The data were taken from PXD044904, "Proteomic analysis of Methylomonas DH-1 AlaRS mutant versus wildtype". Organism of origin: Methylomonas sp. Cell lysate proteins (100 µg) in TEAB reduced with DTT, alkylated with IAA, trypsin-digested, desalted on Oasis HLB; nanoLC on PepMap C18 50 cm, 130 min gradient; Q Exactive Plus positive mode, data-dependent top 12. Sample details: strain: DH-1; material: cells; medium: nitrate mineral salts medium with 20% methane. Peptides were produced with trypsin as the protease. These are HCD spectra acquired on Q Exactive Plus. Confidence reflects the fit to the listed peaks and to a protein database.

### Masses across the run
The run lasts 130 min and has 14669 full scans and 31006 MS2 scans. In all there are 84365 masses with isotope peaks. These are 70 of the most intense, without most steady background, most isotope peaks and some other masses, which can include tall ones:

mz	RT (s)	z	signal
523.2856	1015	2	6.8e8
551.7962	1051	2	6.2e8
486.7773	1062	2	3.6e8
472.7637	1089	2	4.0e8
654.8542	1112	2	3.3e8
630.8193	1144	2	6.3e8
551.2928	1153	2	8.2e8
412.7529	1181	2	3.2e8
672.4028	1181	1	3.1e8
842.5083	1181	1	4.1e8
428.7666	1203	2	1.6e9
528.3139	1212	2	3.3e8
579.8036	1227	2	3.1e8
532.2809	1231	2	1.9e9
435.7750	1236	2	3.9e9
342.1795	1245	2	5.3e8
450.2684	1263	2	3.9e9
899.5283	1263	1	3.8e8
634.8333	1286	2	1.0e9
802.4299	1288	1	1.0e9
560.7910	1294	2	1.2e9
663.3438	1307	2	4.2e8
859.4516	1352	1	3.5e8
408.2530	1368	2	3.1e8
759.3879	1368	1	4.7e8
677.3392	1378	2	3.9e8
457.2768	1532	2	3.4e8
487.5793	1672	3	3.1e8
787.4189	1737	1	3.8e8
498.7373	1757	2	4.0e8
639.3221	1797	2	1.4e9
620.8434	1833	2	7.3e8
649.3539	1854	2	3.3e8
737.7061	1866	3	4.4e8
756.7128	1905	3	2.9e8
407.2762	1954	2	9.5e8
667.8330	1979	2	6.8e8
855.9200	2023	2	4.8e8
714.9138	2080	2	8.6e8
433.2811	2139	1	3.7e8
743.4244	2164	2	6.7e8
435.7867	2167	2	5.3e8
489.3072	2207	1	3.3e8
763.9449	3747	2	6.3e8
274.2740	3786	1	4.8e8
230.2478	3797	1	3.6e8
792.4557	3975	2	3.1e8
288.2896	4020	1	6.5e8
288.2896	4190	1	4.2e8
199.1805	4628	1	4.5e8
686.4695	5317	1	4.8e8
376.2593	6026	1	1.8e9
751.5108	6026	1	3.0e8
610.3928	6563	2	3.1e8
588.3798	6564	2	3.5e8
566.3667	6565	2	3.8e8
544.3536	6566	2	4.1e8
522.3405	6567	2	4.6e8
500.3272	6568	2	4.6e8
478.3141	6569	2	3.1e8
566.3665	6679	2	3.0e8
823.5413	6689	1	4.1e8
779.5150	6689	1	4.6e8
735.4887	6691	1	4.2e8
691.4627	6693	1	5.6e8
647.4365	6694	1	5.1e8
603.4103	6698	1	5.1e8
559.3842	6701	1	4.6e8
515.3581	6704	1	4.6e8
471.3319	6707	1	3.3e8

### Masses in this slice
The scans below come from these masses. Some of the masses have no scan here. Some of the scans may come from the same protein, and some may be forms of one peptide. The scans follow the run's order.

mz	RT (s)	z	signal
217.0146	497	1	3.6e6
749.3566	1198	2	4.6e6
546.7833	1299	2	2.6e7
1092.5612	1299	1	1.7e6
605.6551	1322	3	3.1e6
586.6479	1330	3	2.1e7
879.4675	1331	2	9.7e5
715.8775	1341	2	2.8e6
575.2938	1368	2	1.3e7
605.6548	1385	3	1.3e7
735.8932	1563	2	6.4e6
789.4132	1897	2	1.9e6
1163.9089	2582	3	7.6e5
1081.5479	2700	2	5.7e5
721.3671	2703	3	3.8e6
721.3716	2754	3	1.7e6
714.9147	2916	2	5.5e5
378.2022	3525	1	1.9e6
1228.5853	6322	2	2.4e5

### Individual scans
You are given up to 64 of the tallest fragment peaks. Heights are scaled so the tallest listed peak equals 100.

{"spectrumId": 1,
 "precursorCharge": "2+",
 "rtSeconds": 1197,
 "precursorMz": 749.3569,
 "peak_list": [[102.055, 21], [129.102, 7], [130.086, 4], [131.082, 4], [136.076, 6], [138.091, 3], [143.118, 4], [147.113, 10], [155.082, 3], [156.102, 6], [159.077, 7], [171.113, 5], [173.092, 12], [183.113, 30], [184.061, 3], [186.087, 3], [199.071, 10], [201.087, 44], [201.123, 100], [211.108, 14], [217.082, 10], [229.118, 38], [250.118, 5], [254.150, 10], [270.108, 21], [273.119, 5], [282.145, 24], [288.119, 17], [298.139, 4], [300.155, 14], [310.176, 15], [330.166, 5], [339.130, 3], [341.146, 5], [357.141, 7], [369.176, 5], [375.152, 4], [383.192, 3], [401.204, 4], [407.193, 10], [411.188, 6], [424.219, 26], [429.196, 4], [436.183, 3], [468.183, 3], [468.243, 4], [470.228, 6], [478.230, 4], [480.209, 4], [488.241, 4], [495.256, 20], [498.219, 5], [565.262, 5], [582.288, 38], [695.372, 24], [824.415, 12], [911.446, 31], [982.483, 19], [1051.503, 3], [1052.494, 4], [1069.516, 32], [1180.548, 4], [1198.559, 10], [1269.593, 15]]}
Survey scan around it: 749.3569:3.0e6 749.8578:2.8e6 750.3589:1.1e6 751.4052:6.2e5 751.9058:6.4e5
Best candidate: EVAESASELSANYK (confidence 99%)
From: Uncharacterized protein (A1507_13825, A0A177NDJ2, Methylomonas koyamae)
Annotation: 102.055 -> a1; 129.102 -> y1-H2O; 130.086 -> y1-NH3; 131.082 -> int. SA-CO; 136.076 -> imm. Y; 143.118 -> int. VA-CO; 147.113 -> y1; 159.077 -> int. SA; 171.113 -> int. VA; 173.092 -> int. AE-CO; 186.087 -> int. AN; 199.071 -> int. ES-H2O; 201.087 -> int. AE; 201.123 -> a2; 211.108 -> b2-H2O; 217.082 -> int. ES; 229.118 -> b2; 270.108 -> int. AES-H2O; 273.119 -> int. SAN; 282.145 -> b3-H2O; 288.119 -> int. AES; 300.155 -> b3; 310.176 -> y2; 330.166 -> int. SEL; 375.152 -> int. ESAS; 401.204 -> a4; 407.193 -> y3-NH3; 411.188 -> b4-H2O; 424.219 -> y3; 429.196 -> b4; 436.183 -> int. SANY; 478.230 -> y4-NH3; 495.256 -> y4; 498.219 -> b5-H2O; 565.262 -> y5-NH3; 582.288 -> y5; 695.372 -> y6; 824.415 -> y7; 911.446 -> y8; 982.483 -> y9; 1051.503 -> y10-H2O; 1052.494 -> y10-NH3; 1069.516 -> y10; 1180.548 -> y11-H2O; 1198.559 -> y11; 1269.593 -> y12

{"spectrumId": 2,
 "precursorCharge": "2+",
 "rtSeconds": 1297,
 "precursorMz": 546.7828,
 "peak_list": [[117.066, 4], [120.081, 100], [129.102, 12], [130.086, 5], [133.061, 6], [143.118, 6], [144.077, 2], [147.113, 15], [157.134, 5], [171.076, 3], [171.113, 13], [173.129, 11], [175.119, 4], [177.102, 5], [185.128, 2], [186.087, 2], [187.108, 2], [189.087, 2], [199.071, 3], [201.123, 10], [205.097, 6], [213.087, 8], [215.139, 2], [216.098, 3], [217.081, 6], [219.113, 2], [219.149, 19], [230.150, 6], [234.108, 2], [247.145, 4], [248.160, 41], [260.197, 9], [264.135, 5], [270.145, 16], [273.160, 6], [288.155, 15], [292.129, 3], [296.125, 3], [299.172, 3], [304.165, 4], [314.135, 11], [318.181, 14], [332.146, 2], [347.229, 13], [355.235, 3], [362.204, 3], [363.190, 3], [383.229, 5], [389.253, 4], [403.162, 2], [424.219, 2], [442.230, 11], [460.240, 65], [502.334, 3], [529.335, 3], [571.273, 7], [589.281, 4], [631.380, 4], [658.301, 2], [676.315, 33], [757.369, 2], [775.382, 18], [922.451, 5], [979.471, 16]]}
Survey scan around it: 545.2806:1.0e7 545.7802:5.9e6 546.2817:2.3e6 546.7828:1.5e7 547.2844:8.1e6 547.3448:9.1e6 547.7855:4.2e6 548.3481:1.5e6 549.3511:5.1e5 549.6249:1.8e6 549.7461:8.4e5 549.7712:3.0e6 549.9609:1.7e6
Best candidate: IGFVSEPDTK (confidence 99%)
From: Biopolymer transporter ExbD (A1356_06805, A0A177NAB8, Methylomonas koyamae)
Annotation: 120.081 -> imm. F; 129.102 -> y1-H2O; 130.086 -> y1-NH3; 143.118 -> a2; 147.113 -> y1; 171.113 -> b2; 177.102 -> int. GF-CO; 187.108 -> int. VS; 189.087 -> int. SE-CO; 199.071 -> int. SE-H2O; 205.097 -> int. GF; 213.087 -> int. PD; 217.081 -> int. SE; 219.149 -> int. FV-CO; 230.150 -> y2-H2O; 247.145 -> int. FV; 248.160 -> y2; 296.125 -> int. SEP-H2O; 304.165 -> int. GFV; 314.135 -> int. SEP; 318.181 -> b3; 363.190 -> y3; 442.230 -> y4-H2O; 460.240 -> y4; 571.273 -> y5-H2O; 589.281 -> y5; 658.301 -> y6-H2O; 676.315 -> y6; 757.369 -> y7-H2O; 775.382 -> y7; 922.451 -> y8; 979.471 -> y9

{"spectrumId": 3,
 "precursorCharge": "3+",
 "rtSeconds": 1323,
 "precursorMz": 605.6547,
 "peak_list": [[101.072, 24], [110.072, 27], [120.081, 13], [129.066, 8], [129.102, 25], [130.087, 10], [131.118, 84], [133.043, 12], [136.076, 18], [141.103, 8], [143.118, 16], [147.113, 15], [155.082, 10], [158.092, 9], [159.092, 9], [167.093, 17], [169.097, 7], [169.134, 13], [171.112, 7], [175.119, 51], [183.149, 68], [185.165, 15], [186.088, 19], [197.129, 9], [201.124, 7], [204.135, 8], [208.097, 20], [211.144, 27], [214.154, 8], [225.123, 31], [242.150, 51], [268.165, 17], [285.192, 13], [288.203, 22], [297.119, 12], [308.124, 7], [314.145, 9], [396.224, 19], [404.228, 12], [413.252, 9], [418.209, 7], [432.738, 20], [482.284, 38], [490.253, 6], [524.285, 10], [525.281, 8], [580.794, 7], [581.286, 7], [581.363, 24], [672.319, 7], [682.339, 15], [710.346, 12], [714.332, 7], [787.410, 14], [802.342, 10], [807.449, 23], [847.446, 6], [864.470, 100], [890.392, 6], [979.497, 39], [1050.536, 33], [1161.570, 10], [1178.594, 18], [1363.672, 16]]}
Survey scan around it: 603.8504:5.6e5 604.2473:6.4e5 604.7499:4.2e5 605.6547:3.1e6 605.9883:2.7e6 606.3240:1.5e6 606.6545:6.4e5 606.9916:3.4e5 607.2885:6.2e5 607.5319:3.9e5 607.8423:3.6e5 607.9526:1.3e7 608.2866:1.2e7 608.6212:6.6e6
Best candidate: LQPLGQQADGPEVH(cam)IR (confidence 90%)
From: Biopolymer transporter ExbD (A1356_06805, A0A177NAB8, Methylomonas koyamae)
Annotation: 101.072 -> imm. Q; 110.072 -> imm. H; 143.118 -> int. LG-CO; 155.082 -> int. GP; 158.092 -> y1-NH3; 171.112 -> int. LG; 175.119 -> y1; 183.149 -> int. PL-CO; 186.088 -> int. GQ; 211.144 -> int. PL; 214.154 -> a2; 225.123 -> b2-NH3; 242.150 -> b2; 268.165 -> int. PLG; 288.203 -> y2; 314.145 -> int. GQQ; 396.224 -> int. QPLG; 404.228 -> y6++; 432.738 -> y7++; 482.284 -> y3; 490.253 -> y8++; 524.285 -> int. PLGQQ; 580.794 -> y10-H2O++; 581.286 -> y10-NH3++; 682.339 -> y12++; 787.410 -> y14++; 807.449 -> y6; 847.446 -> y7-NH3; 864.470 -> y7; 979.497 -> y8; 1050.536 -> y9; 1161.570 -> y10-NH3; 1178.594 -> y10; 1363.672 -> y12

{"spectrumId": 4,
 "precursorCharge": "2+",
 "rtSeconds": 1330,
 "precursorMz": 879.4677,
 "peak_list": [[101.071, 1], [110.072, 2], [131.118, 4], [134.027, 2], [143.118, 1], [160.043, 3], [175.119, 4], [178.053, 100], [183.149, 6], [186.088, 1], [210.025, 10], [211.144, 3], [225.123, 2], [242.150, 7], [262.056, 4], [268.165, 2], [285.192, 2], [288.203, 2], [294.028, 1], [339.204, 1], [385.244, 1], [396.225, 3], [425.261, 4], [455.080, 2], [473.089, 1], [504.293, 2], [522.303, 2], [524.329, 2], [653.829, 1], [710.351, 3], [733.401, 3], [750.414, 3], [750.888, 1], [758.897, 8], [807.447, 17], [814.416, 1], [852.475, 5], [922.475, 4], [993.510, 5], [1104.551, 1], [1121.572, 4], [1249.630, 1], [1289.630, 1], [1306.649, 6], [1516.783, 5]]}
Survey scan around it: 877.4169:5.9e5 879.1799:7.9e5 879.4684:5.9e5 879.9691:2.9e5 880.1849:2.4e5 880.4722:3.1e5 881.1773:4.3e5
Against scan 3, the neutral mass is about 57.02 Da lighter. Shared peaks include scan 3's b2, y1 and y2. Shifted by that mass: that scan's y3 to 425.261, y7 to 807.447, y8 to 922.475, y9 to 993.510, y10 to 1121.572.
Best candidate: LQPLGQQADGPEVHIR (confidence 99%)
From: Biopolymer transporter ExbD (A1356_06805, A0A177NAB8, Methylomonas koyamae)
Annotation: 101.071 -> imm. Q; 110.072 -> imm. H; 175.119 -> y1; 225.123 -> b2-NH3; 242.150 -> b2; 268.165 -> int. PLG; 288.203 -> y2; 339.204 -> b3; 396.225 -> int. QPLG; 425.261 -> y3; 524.329 -> y4; 653.829 -> y12++; 733.401 -> y6-NH3; 758.897 -> y14++; 807.447 -> y7; 814.416 -> y15-NH3++; 922.475 -> y8; 993.510 -> y9; 1104.551 -> y10-NH3; 1121.572 -> y10; 1249.630 -> y11; 1289.630 -> y12-NH3; 1306.649 -> y12; 1516.783 -> y14

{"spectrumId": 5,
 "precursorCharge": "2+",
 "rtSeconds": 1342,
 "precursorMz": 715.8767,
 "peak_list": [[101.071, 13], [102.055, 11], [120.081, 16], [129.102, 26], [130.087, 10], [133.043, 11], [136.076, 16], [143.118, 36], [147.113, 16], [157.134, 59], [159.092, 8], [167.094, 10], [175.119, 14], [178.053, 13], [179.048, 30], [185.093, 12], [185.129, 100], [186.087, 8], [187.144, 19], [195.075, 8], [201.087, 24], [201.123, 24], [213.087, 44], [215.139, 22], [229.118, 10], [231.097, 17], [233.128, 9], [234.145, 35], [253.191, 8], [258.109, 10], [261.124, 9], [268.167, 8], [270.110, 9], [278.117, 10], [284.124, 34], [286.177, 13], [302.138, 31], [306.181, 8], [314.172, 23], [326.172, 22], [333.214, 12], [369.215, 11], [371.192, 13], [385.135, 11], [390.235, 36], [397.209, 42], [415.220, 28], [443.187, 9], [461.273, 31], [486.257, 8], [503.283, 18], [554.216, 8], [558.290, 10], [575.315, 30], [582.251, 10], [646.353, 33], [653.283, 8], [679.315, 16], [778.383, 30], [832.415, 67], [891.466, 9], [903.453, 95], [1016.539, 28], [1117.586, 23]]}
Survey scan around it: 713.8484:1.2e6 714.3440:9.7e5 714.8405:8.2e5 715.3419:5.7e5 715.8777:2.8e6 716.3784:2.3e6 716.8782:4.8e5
Best candidate: IAETLADAANAGVSK (confidence 99%)
From: Biopolymer transporter ExbD (A1356_06805, A0A177NAB8, Methylomonas koyamae)
Annotation: 102.055 -> imm. E; 129.102 -> y1-H2O; 130.087 -> y1-NH3; 147.113 -> y1; 157.134 -> a2; 185.129 -> b2; 186.087 -> int. AN; 187.144 -> int. TL-CO; 201.087 -> int. AE; 213.087 -> int. ET-H2O; 215.139 -> int. TL; 231.097 -> int. ET; 234.145 -> y2; 258.109 -> int. ADA; 284.124 -> int. AET-H2O; 286.177 -> a3; 302.138 -> int. AET; 314.172 -> b3; 333.214 -> y3; 371.192 -> int. LADA; 390.235 -> y4; 397.209 -> b4-H2O; 415.220 -> b4; 461.273 -> y5; 558.290 -> y6-NH3; 575.315 -> y6; 646.353 -> y7; 832.415 -> y9; 903.453 -> y10; 1016.539 -> y11; 1117.586 -> y12

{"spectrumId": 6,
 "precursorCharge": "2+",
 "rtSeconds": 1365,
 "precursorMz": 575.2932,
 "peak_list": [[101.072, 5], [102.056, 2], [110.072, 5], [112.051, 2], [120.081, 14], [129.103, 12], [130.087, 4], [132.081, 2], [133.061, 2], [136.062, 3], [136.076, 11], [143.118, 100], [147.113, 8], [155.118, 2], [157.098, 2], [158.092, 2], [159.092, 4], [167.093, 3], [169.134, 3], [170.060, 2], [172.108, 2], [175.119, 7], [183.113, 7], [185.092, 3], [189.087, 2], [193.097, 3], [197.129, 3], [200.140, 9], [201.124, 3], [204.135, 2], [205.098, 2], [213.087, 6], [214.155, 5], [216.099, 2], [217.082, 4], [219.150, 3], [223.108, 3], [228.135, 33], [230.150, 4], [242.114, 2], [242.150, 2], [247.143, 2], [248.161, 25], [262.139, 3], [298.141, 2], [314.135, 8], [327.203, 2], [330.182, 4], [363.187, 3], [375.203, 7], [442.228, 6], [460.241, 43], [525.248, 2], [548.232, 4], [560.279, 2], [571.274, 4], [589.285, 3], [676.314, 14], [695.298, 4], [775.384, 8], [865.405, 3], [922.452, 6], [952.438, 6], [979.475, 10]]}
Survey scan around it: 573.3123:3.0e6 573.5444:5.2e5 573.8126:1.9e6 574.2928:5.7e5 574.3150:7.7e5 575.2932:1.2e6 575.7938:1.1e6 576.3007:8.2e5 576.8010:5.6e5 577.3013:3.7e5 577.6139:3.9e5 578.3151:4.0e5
Relative to scan 2, this peptide measures about 57.02 Da heavier. Shared peaks include scan 2's y2, y3, y4, y5, y6, y7, y8 and y9. Moved by the same mass: scan 2's b2 to 228.135, b3 to 375.203.
Best candidate: (cam)-IGFVSEPDTK (confidence 90%)
From: Biopolymer transporter ExbD (A1356_06805, A0A177NAB8, Methylomonas koyamae)
Annotation: 102.056 -> imm. E; 120.081 -> imm. F; 129.103 -> y1-H2O; 130.087 -> y1-NH3; 143.118 -> a1; 147.113 -> y1; 185.092 -> int. PD-CO; 189.087 -> int. SE-CO; 200.140 -> a2; 205.098 -> int. GF; 213.087 -> int. PD; 217.082 -> int. SE; 219.150 -> int. FV-CO; 228.135 -> b2; 230.150 -> y2-H2O; 247.143 -> int. FV; 248.161 -> y2; 314.135 -> int. SEP; 363.187 -> y3; 375.203 -> b3; 442.228 -> y4-H2O; 460.241 -> y4; 571.274 -> y5-H2O; 589.285 -> y5; 676.314 -> y6; 775.384 -> y7; 922.452 -> y8; 979.475 -> y9

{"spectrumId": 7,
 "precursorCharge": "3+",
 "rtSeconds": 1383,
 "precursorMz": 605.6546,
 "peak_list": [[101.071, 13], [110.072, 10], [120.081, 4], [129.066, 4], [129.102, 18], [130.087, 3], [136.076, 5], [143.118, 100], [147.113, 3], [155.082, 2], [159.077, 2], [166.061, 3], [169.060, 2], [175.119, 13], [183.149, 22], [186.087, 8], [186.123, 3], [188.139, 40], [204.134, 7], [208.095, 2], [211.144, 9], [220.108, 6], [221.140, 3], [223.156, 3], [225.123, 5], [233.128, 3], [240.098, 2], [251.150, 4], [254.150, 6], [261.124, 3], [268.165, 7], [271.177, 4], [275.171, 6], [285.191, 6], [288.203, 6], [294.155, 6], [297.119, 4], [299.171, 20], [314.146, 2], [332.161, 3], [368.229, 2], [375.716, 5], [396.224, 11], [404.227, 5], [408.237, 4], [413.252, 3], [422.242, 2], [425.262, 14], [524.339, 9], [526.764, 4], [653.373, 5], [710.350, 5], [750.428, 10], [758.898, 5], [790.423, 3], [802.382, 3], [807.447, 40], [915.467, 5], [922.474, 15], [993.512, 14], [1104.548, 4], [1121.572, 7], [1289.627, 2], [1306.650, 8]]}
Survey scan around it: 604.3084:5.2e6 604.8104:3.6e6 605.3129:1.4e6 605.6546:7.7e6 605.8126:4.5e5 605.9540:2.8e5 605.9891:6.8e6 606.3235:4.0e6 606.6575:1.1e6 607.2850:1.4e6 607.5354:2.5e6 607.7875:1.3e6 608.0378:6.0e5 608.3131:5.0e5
Relative to scan 4, the neutral mass is about 57.02 Da heavier. Recurring here: that scan's y2, y3, y7, y8, y9, y10, y12 and y14++. Shifted by that mass: that scan's b2 to 299.171, b3 to 396.224.
Best candidate: (cam)-LQPLGQQADGPEVHIR (confidence 70%)
From: Biopolymer transporter ExbD (A1356_06805, A0A177NAB8, Methylomonas koyamae), if the peptide is right
Annotation: 101.071 -> imm. Q; 110.072 -> imm. H; 143.118 -> a1; 155.082 -> int. GP; 175.119 -> y1; 183.149 -> int. PL-CO; 186.087 -> int. GQ; 211.144 -> int. PL; 223.156 -> int. HI-CO; 251.150 -> int. HI; 268.165 -> int. PLG; 271.177 -> a2; 288.203 -> y2; 299.171 -> b2; 314.146 -> int. GQQ; 368.229 -> a3; 375.716 -> y6++; 396.224 -> b3; 404.227 -> y7++; 408.237 -> y3-NH3; 425.262 -> y3; 653.373 -> y5; 750.428 -> y6; 758.898 -> y14++; 790.423 -> y7-NH3; 807.447 -> y7; 922.474 -> y8; 993.512 -> y9; 1104.548 -> y10-NH3; 1121.572 -> y10; 1289.627 -> y12-NH3; 1306.650 -> y12

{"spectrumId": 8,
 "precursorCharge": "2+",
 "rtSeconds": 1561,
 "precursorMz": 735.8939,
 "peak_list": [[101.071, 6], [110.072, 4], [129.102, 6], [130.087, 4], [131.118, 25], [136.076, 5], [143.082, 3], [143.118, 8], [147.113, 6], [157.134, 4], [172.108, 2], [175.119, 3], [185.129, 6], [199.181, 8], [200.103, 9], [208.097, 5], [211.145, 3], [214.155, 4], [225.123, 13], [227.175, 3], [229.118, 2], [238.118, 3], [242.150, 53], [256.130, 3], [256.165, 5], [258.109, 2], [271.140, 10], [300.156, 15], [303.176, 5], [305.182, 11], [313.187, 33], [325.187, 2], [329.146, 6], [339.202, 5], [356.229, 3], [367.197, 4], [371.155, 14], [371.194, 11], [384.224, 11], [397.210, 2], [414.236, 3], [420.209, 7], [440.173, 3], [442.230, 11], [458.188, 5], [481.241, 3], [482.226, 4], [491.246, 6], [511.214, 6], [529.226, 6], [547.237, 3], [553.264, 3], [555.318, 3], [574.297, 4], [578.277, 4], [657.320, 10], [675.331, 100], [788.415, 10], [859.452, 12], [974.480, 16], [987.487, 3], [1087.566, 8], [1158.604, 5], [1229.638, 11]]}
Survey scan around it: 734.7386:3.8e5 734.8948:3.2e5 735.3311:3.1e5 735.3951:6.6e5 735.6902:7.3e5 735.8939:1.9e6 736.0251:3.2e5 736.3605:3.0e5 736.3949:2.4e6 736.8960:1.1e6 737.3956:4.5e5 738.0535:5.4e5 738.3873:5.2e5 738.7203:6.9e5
Best candidate: IQAALDAIPSADSAK (confidence 99%)
From: Uncharacterized protein (A1507_13825, A0A177NDJ2, Methylomonas koyamae)
Annotation: 101.071 -> imm. Q; 129.102 -> y1-H2O; 130.087 -> y1-NH3; 143.082 -> int. AA; 147.113 -> y1; 157.134 -> int. AL-CO; 172.108 -> int. QA-CO; 185.129 -> int. AL; 200.103 -> int. QA; 211.145 -> int. IP; 214.155 -> a2; 225.123 -> b2-NH3; 229.118 -> int. LD; 238.118 -> int. PSA-H2O; 242.150 -> b2; 256.130 -> int. PSA; 256.165 -> int. AAL; 271.140 -> int. QAA; 300.156 -> int. ALD; 305.182 -> y3; 313.187 -> b3; 356.229 -> a4; 367.197 -> b4-NH3; 371.155 -> int. PSAD; 371.194 -> int. AALD; 384.224 -> b4; 397.210 -> int. DAIP; 420.209 -> y4; 458.188 -> int. PSADS; 491.246 -> y5; 529.226 -> int. PSADSA; 578.277 -> y6; 657.320 -> y7-H2O; 675.331 -> y7; 788.415 -> y8; 859.452 -> y9; 974.480 -> y10; 1087.566 -> y11; 1158.604 -> y12; 1229.638 -> y13

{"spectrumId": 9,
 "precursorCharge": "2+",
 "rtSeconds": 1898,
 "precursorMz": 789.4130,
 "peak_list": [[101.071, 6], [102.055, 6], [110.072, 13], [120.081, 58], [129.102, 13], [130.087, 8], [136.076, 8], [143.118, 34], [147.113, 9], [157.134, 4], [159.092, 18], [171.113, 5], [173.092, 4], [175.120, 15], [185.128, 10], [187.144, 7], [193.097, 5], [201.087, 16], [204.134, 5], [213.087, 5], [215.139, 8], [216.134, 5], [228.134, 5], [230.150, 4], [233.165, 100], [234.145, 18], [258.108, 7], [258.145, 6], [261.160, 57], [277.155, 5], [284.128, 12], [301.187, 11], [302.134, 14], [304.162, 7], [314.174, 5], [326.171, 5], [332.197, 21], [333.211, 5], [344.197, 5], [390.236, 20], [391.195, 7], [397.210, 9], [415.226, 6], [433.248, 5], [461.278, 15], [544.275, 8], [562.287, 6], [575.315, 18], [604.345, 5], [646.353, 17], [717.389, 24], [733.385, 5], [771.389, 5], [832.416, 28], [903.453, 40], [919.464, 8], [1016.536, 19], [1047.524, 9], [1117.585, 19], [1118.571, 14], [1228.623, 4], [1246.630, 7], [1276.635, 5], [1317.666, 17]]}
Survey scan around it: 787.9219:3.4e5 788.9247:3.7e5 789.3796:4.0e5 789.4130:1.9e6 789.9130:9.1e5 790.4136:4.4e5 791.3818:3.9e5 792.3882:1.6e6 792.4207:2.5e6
Relative to scan 5, this peptide measures about 147.07 Da heavier. The peaks in common include scan 5's y3, y4, y6, y7, y9, y10, y11 and y12. Shifted by that mass: scan 5's b2 to 332.197 (b3 here), b4 to 562.287 (b5 here).
Best candidate: FIAETLADAANAGVSK (confidence 99%)
From: Biopolymer transporter ExbD (A1356_06805, A0A177NAB8, Methylomonas koyamae)
Annotation: 102.055 -> imm. E; 120.081 -> imm. F; 129.102 -> y1-H2O; 130.087 -> y1-NH3; 147.113 -> y1; 157.134 -> int. IA-CO; 173.092 -> int. AE-CO; 185.128 -> int. IA; 187.144 -> int. TL-CO; 201.087 -> int. AE; 215.139 -> int. TL; 216.134 -> y2-H2O; 228.134 -> int. AGV; 233.165 -> a2; 234.145 -> y2; 258.108 -> int. ADA; 261.160 -> b2; 302.134 -> int. AET; 314.174 -> int. IAE; 332.197 -> b3; 333.211 -> y3; 390.236 -> y4; 544.275 -> b5-H2O; 562.287 -> b5; 575.315 -> y6; 646.353 -> y7; 717.389 -> y8; 832.416 -> y9; 903.453 -> y10; 1016.536 -> y11; 1117.585 -> y12; 1228.623 -> y13-H2O; 1246.630 -> y13; 1317.666 -> y14

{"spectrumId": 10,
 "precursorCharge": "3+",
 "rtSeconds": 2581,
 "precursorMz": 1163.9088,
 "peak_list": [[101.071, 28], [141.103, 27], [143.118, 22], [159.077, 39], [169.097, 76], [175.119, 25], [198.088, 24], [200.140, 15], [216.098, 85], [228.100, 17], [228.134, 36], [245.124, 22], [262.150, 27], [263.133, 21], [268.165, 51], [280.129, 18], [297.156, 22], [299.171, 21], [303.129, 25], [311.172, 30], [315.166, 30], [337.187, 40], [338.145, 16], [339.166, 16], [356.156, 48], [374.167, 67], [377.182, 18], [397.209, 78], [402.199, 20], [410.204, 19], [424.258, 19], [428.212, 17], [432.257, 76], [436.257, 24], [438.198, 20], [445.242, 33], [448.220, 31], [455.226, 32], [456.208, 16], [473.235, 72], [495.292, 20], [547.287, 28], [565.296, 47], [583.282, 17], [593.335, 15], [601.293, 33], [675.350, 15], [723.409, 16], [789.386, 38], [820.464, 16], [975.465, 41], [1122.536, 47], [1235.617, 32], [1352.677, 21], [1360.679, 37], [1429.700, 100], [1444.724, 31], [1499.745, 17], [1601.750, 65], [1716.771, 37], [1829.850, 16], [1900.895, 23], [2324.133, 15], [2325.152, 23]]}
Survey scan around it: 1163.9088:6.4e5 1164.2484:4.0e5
Best candidate: ASSQVQPAPAVEPVNLAIDGDGHLFWNQDAVSR isolated at M+1 (confidence 99%)
From: Biopolymer transporter ExbD (A1356_06805, A0A177NAB8, Methylomonas koyamae)
Annotation: 101.071 -> imm. Q; 141.103 -> int. PA-CO; 159.077 -> b2; 169.097 -> int. PA; 175.119 -> y1; 198.088 -> int. SQ-H2O; 200.140 -> int. QV-CO; 216.098 -> int. SQ; 228.100 -> b3-H2O; 228.134 -> int. QV; 245.124 -> y2-NH3; 262.150 -> y2; 268.165 -> int. PAV; 297.156 -> int. QPA; 299.171 -> int. NLA; 303.129 -> int. SSQ; 311.172 -> int. PVN; 315.166 -> int. SQV; 337.187 -> int. PAPA; 356.156 -> b4-H2O; 374.167 -> b4; 397.209 -> int. PAVE; 402.199 -> int. SSQV; 424.258 -> int. PVNL; 432.257 -> y4; 436.257 -> int. PAPAV; 445.242 -> a5; 455.226 -> b5-H2O; 456.208 -> b5-NH3; 473.235 -> b5; 495.292 -> int. PVNLA; 547.287 -> y5; 565.296 -> int. PAPAVE; 583.282 -> b6-H2O; 601.293 -> b6; 789.386 -> y7; 975.465 -> y8; 1122.536 -> y9; 1235.617 -> y10; 1360.679 -> y25++; 1429.700 -> y12; 1444.724 -> y27++; 1499.745 -> y28-H2O++; 1601.750 -> y14; 1716.771 -> y15; 1829.850 -> y16; 1900.895 -> y17; 2324.133 -> y21; 2325.152 -> y21 M+1

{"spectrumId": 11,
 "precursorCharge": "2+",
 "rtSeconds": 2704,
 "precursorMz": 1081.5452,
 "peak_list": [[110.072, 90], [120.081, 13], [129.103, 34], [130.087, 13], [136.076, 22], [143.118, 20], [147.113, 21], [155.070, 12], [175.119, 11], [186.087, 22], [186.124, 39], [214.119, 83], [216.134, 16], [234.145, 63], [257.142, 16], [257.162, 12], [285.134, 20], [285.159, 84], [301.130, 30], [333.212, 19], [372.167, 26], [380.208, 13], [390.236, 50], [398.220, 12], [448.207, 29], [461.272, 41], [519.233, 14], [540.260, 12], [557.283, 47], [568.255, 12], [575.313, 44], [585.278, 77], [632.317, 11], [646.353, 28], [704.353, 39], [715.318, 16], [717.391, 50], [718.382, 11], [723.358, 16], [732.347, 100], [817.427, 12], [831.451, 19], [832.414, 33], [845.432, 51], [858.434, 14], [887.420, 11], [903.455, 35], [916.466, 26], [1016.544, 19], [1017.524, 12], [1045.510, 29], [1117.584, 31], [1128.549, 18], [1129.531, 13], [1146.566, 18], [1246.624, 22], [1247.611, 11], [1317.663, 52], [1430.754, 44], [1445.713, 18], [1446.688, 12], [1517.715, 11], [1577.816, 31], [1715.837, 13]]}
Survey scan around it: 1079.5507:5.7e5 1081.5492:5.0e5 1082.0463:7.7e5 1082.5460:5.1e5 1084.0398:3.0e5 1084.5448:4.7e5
Compared with scan 9, the neutral mass is about 584.26 Da heavier. The peaks in common include that scan's y7, y8, y9, y10, y11, y12, y13 and y14. Shifted by that mass: scan 9's b2 to 845.432 (b7 here), b3 to 916.466 (b8 here), b5 to 1146.566 (b10 here).
Best candidate: NVAYHFIAETLADAANAGVSK (confidence 99%)
From: Biopolymer transporter ExbD (A1356_06805, A0A177NAB8, Methylomonas koyamae)
Annotation: 110.072 -> imm. H; 120.081 -> imm. F; 129.103 -> y1-H2O; 130.087 -> y1-NH3; 136.076 -> imm. Y; 147.113 -> y1; 186.087 -> int. AN; 186.124 -> a2; 214.119 -> b2; 216.134 -> y2-H2O; 234.145 -> y2; 257.142 -> int. HF-CO; 257.162 -> a3; 285.134 -> int. HF; 285.159 -> b3; 301.130 -> int. YH; 333.212 -> y3; 372.167 -> int. AYH; 390.236 -> y4; 398.220 -> int. HFI; 461.272 -> y5; 519.233 -> int. AYHF; 557.283 -> a5; 568.255 -> b5-NH3; 575.313 -> y6; 585.278 -> b5; 646.353 -> y7; 704.353 -> a6; 715.318 -> b6-NH3; 717.391 -> y8; 723.358 -> b13++; 732.347 -> b6; 832.414 -> y9; 845.432 -> b7; 903.455 -> y10; 916.466 -> b8; 1016.544 -> y11; 1045.510 -> b9; 1117.584 -> y12; 1128.549 -> b10-H2O; 1129.531 -> b10-NH3; 1146.566 -> b10; 1246.624 -> y13; 1317.663 -> y14; 1430.754 -> y15; 1445.713 -> b13; 1577.816 -> y16

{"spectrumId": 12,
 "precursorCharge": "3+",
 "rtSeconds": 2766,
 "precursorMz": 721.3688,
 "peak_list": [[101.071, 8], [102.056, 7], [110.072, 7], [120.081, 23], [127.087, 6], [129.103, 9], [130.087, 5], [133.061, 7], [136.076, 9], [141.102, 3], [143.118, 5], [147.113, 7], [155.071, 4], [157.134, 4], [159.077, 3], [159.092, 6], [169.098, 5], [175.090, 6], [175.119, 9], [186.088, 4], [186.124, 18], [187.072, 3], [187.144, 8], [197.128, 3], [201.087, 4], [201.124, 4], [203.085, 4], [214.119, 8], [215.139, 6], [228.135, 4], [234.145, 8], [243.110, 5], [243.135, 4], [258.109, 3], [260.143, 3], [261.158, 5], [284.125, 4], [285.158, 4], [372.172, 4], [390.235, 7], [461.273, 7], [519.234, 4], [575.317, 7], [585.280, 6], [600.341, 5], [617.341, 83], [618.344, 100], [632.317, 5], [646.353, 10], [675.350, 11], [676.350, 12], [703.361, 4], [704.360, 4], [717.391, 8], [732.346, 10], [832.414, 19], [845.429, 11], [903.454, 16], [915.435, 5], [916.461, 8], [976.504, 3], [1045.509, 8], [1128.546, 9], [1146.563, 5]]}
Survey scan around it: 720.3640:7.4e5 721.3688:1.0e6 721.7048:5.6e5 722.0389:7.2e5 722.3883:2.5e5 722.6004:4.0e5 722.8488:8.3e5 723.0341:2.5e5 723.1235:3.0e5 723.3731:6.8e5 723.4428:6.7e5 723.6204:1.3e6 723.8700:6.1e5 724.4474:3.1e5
Same neutral mass as scan 11, in a different charge state. The peaks in common include scan 11's y2, y4, y5, y6, y7, y8, y9 and y10.
Best candidate: NVAYHFIAETLADAANAGVSK (confidence 99%)
From: Biopolymer transporter ExbD (A1356_06805, A0A177NAB8, Methylomonas koyamae)
Annotation: 102.056 -> imm. E; 110.072 -> imm. H; 120.081 -> imm. F; 129.103 -> y1-H2O; 130.087 -> y1-NH3; 136.076 -> imm. Y; 147.113 -> y1; 186.124 -> a2; 214.119 -> b2; 228.135 -> int. AGV; 234.145 -> y2; 243.110 -> int. NAG; 258.109 -> int. ADA; 285.158 -> b3; 390.235 -> y4; 461.273 -> y5; 519.234 -> int. AYHF; 575.317 -> y6; 585.280 -> b5; 646.353 -> y7; 717.391 -> y8; 732.346 -> b6; 832.414 -> y9; 845.429 -> b7; 903.454 -> y10; 915.435 -> b18++; 916.461 -> b8; 1045.509 -> b9; 1128.546 -> b10-H2O; 1146.563 -> b10

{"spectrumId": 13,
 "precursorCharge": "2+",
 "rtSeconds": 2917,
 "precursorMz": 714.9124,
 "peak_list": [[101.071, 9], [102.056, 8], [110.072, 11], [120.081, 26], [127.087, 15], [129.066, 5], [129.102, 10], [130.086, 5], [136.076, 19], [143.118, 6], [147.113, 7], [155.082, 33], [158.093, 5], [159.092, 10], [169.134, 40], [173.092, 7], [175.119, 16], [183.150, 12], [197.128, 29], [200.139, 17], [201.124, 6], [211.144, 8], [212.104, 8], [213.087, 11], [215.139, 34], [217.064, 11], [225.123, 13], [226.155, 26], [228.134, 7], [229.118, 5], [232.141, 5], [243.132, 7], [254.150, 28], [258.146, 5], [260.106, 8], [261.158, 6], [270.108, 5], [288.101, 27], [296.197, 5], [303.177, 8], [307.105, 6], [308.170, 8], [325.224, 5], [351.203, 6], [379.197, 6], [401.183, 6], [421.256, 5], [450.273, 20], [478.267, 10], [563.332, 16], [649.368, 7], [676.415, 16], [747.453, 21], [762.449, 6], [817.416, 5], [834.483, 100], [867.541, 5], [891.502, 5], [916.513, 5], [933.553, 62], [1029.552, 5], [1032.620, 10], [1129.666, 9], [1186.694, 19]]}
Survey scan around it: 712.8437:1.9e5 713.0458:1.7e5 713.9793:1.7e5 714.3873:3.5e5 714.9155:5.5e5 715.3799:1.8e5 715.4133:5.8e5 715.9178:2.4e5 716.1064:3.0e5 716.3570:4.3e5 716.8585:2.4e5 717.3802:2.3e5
Best candidate: ELGPVVSALLFAGR (confidence 99%)
From: Intermembrane phospholipid transport system permease protein MlaE (A1332_17585, A0A177M8Q1, Methylomonas methanica)
Annotation: 101.071 -> int. AG-CO; 102.056 -> a1; 120.081 -> imm. F; 127.087 -> int. GP-CO; 129.066 -> int. AG; 155.082 -> int. GP; 158.093 -> y1-NH3; 169.134 -> int. PV-CO; 175.119 -> y1; 197.128 -> int. PV; 215.139 -> a2; 225.123 -> b2-H2O; 232.141 -> y2; 243.132 -> b2; 254.150 -> int. GPV; 258.146 -> int. VSA; 261.158 -> int. LF; 296.197 -> int. PVV; 303.177 -> y3; 379.197 -> b4-H2O; 478.267 -> b5-H2O; 563.332 -> y5; 676.415 -> y6; 747.453 -> y7; 834.483 -> y8; 933.553 -> y9; 1032.620 -> y10; 1129.666 -> y11; 1186.694 -> y12

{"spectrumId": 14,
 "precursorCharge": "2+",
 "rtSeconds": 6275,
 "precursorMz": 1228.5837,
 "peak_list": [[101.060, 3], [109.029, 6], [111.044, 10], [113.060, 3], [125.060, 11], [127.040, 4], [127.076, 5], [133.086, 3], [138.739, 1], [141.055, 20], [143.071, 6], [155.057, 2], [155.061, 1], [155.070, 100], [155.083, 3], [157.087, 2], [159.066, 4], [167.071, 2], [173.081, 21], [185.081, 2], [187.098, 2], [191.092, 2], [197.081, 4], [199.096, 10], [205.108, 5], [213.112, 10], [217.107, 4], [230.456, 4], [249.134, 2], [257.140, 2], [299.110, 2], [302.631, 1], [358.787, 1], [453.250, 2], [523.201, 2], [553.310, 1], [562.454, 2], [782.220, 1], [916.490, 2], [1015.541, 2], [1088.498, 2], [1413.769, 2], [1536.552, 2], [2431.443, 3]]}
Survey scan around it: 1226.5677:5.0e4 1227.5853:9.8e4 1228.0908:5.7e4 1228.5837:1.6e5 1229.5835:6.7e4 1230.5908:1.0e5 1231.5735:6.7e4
Best candidate: no peptide assigned

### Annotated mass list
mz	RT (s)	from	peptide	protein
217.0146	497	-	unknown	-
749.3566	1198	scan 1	EVAESASELSANYK	Uncharacterized protein (A0A177NDJ2)
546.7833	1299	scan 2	IGFVSEPDTK	Biopolymer transporter ExbD (A0A177NAB8)
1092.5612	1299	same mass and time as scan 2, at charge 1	IGFVSEPDTK	Biopolymer transporter ExbD (A0A177NAB8)
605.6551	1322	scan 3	LQPLGQQADGPEVH(cam)IR	Biopolymer transporter ExbD (A0A177NAB8)
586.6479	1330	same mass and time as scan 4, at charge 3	LQPLGQQADGPEVHIR	Biopolymer transporter ExbD (A0A177NAB8)
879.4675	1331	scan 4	LQPLGQQADGPEVHIR	Biopolymer transporter ExbD (A0A177NAB8)
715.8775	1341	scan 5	IAETLADAANAGVSK	Biopolymer transporter ExbD (A0A177NAB8)
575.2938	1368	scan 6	(cam)-IGFVSEPDTK	Biopolymer transporter ExbD (A0A177NAB8)
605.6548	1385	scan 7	(cam)-LQPLGQQADGPEVHIR (uncertain)	Biopolymer transporter ExbD (A0A177NAB8), if the peptide is right
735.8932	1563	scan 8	IQAALDAIPSADSAK	Uncharacterized protein (A0A177NDJ2)
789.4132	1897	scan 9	FIAETLADAANAGVSK	Biopolymer transporter ExbD (A0A177NAB8)
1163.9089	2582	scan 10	ASSQVQPAPAVEPVNLAIDGDGHLFWNQDAVSR isolated at M+1	Biopolymer transporter ExbD (A0A177NAB8)
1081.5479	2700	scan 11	NVAYHFIAETLADAANAGVSK	Biopolymer transporter ExbD (A0A177NAB8)
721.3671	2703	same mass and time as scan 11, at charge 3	NVAYHFIAETLADAANAGVSK	Biopolymer transporter ExbD (A0A177NAB8)
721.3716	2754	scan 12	NVAYHFIAETLADAANAGVSK	Biopolymer transporter ExbD (A0A177NAB8)
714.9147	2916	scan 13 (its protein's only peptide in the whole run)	ELGPVVSALLFAGR	Intermembrane phospholipid transport system permease protein MlaE (A0A177M8Q1) (rests on one peptide)
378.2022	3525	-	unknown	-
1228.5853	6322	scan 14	unknown	-

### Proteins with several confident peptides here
- Scans 1 and 8: 2 peptides of Uncharacterized protein (A1507_13825, A0A177NDJ2, Methylomonas koyamae). These scans cover residues 43-57 and 64-77 of its 122 residues.
- Scans 2, 3, 4, 5, 6, 9, 10, 11 and 12: 6 peptides of Biopolymer transporter ExbD (A1356_06805, A0A177NAB8, Methylomonas koyamae). These scans cover residues 53-85, 92-107 and 111-141 of its 141 residues. Scan 7 may belong here too.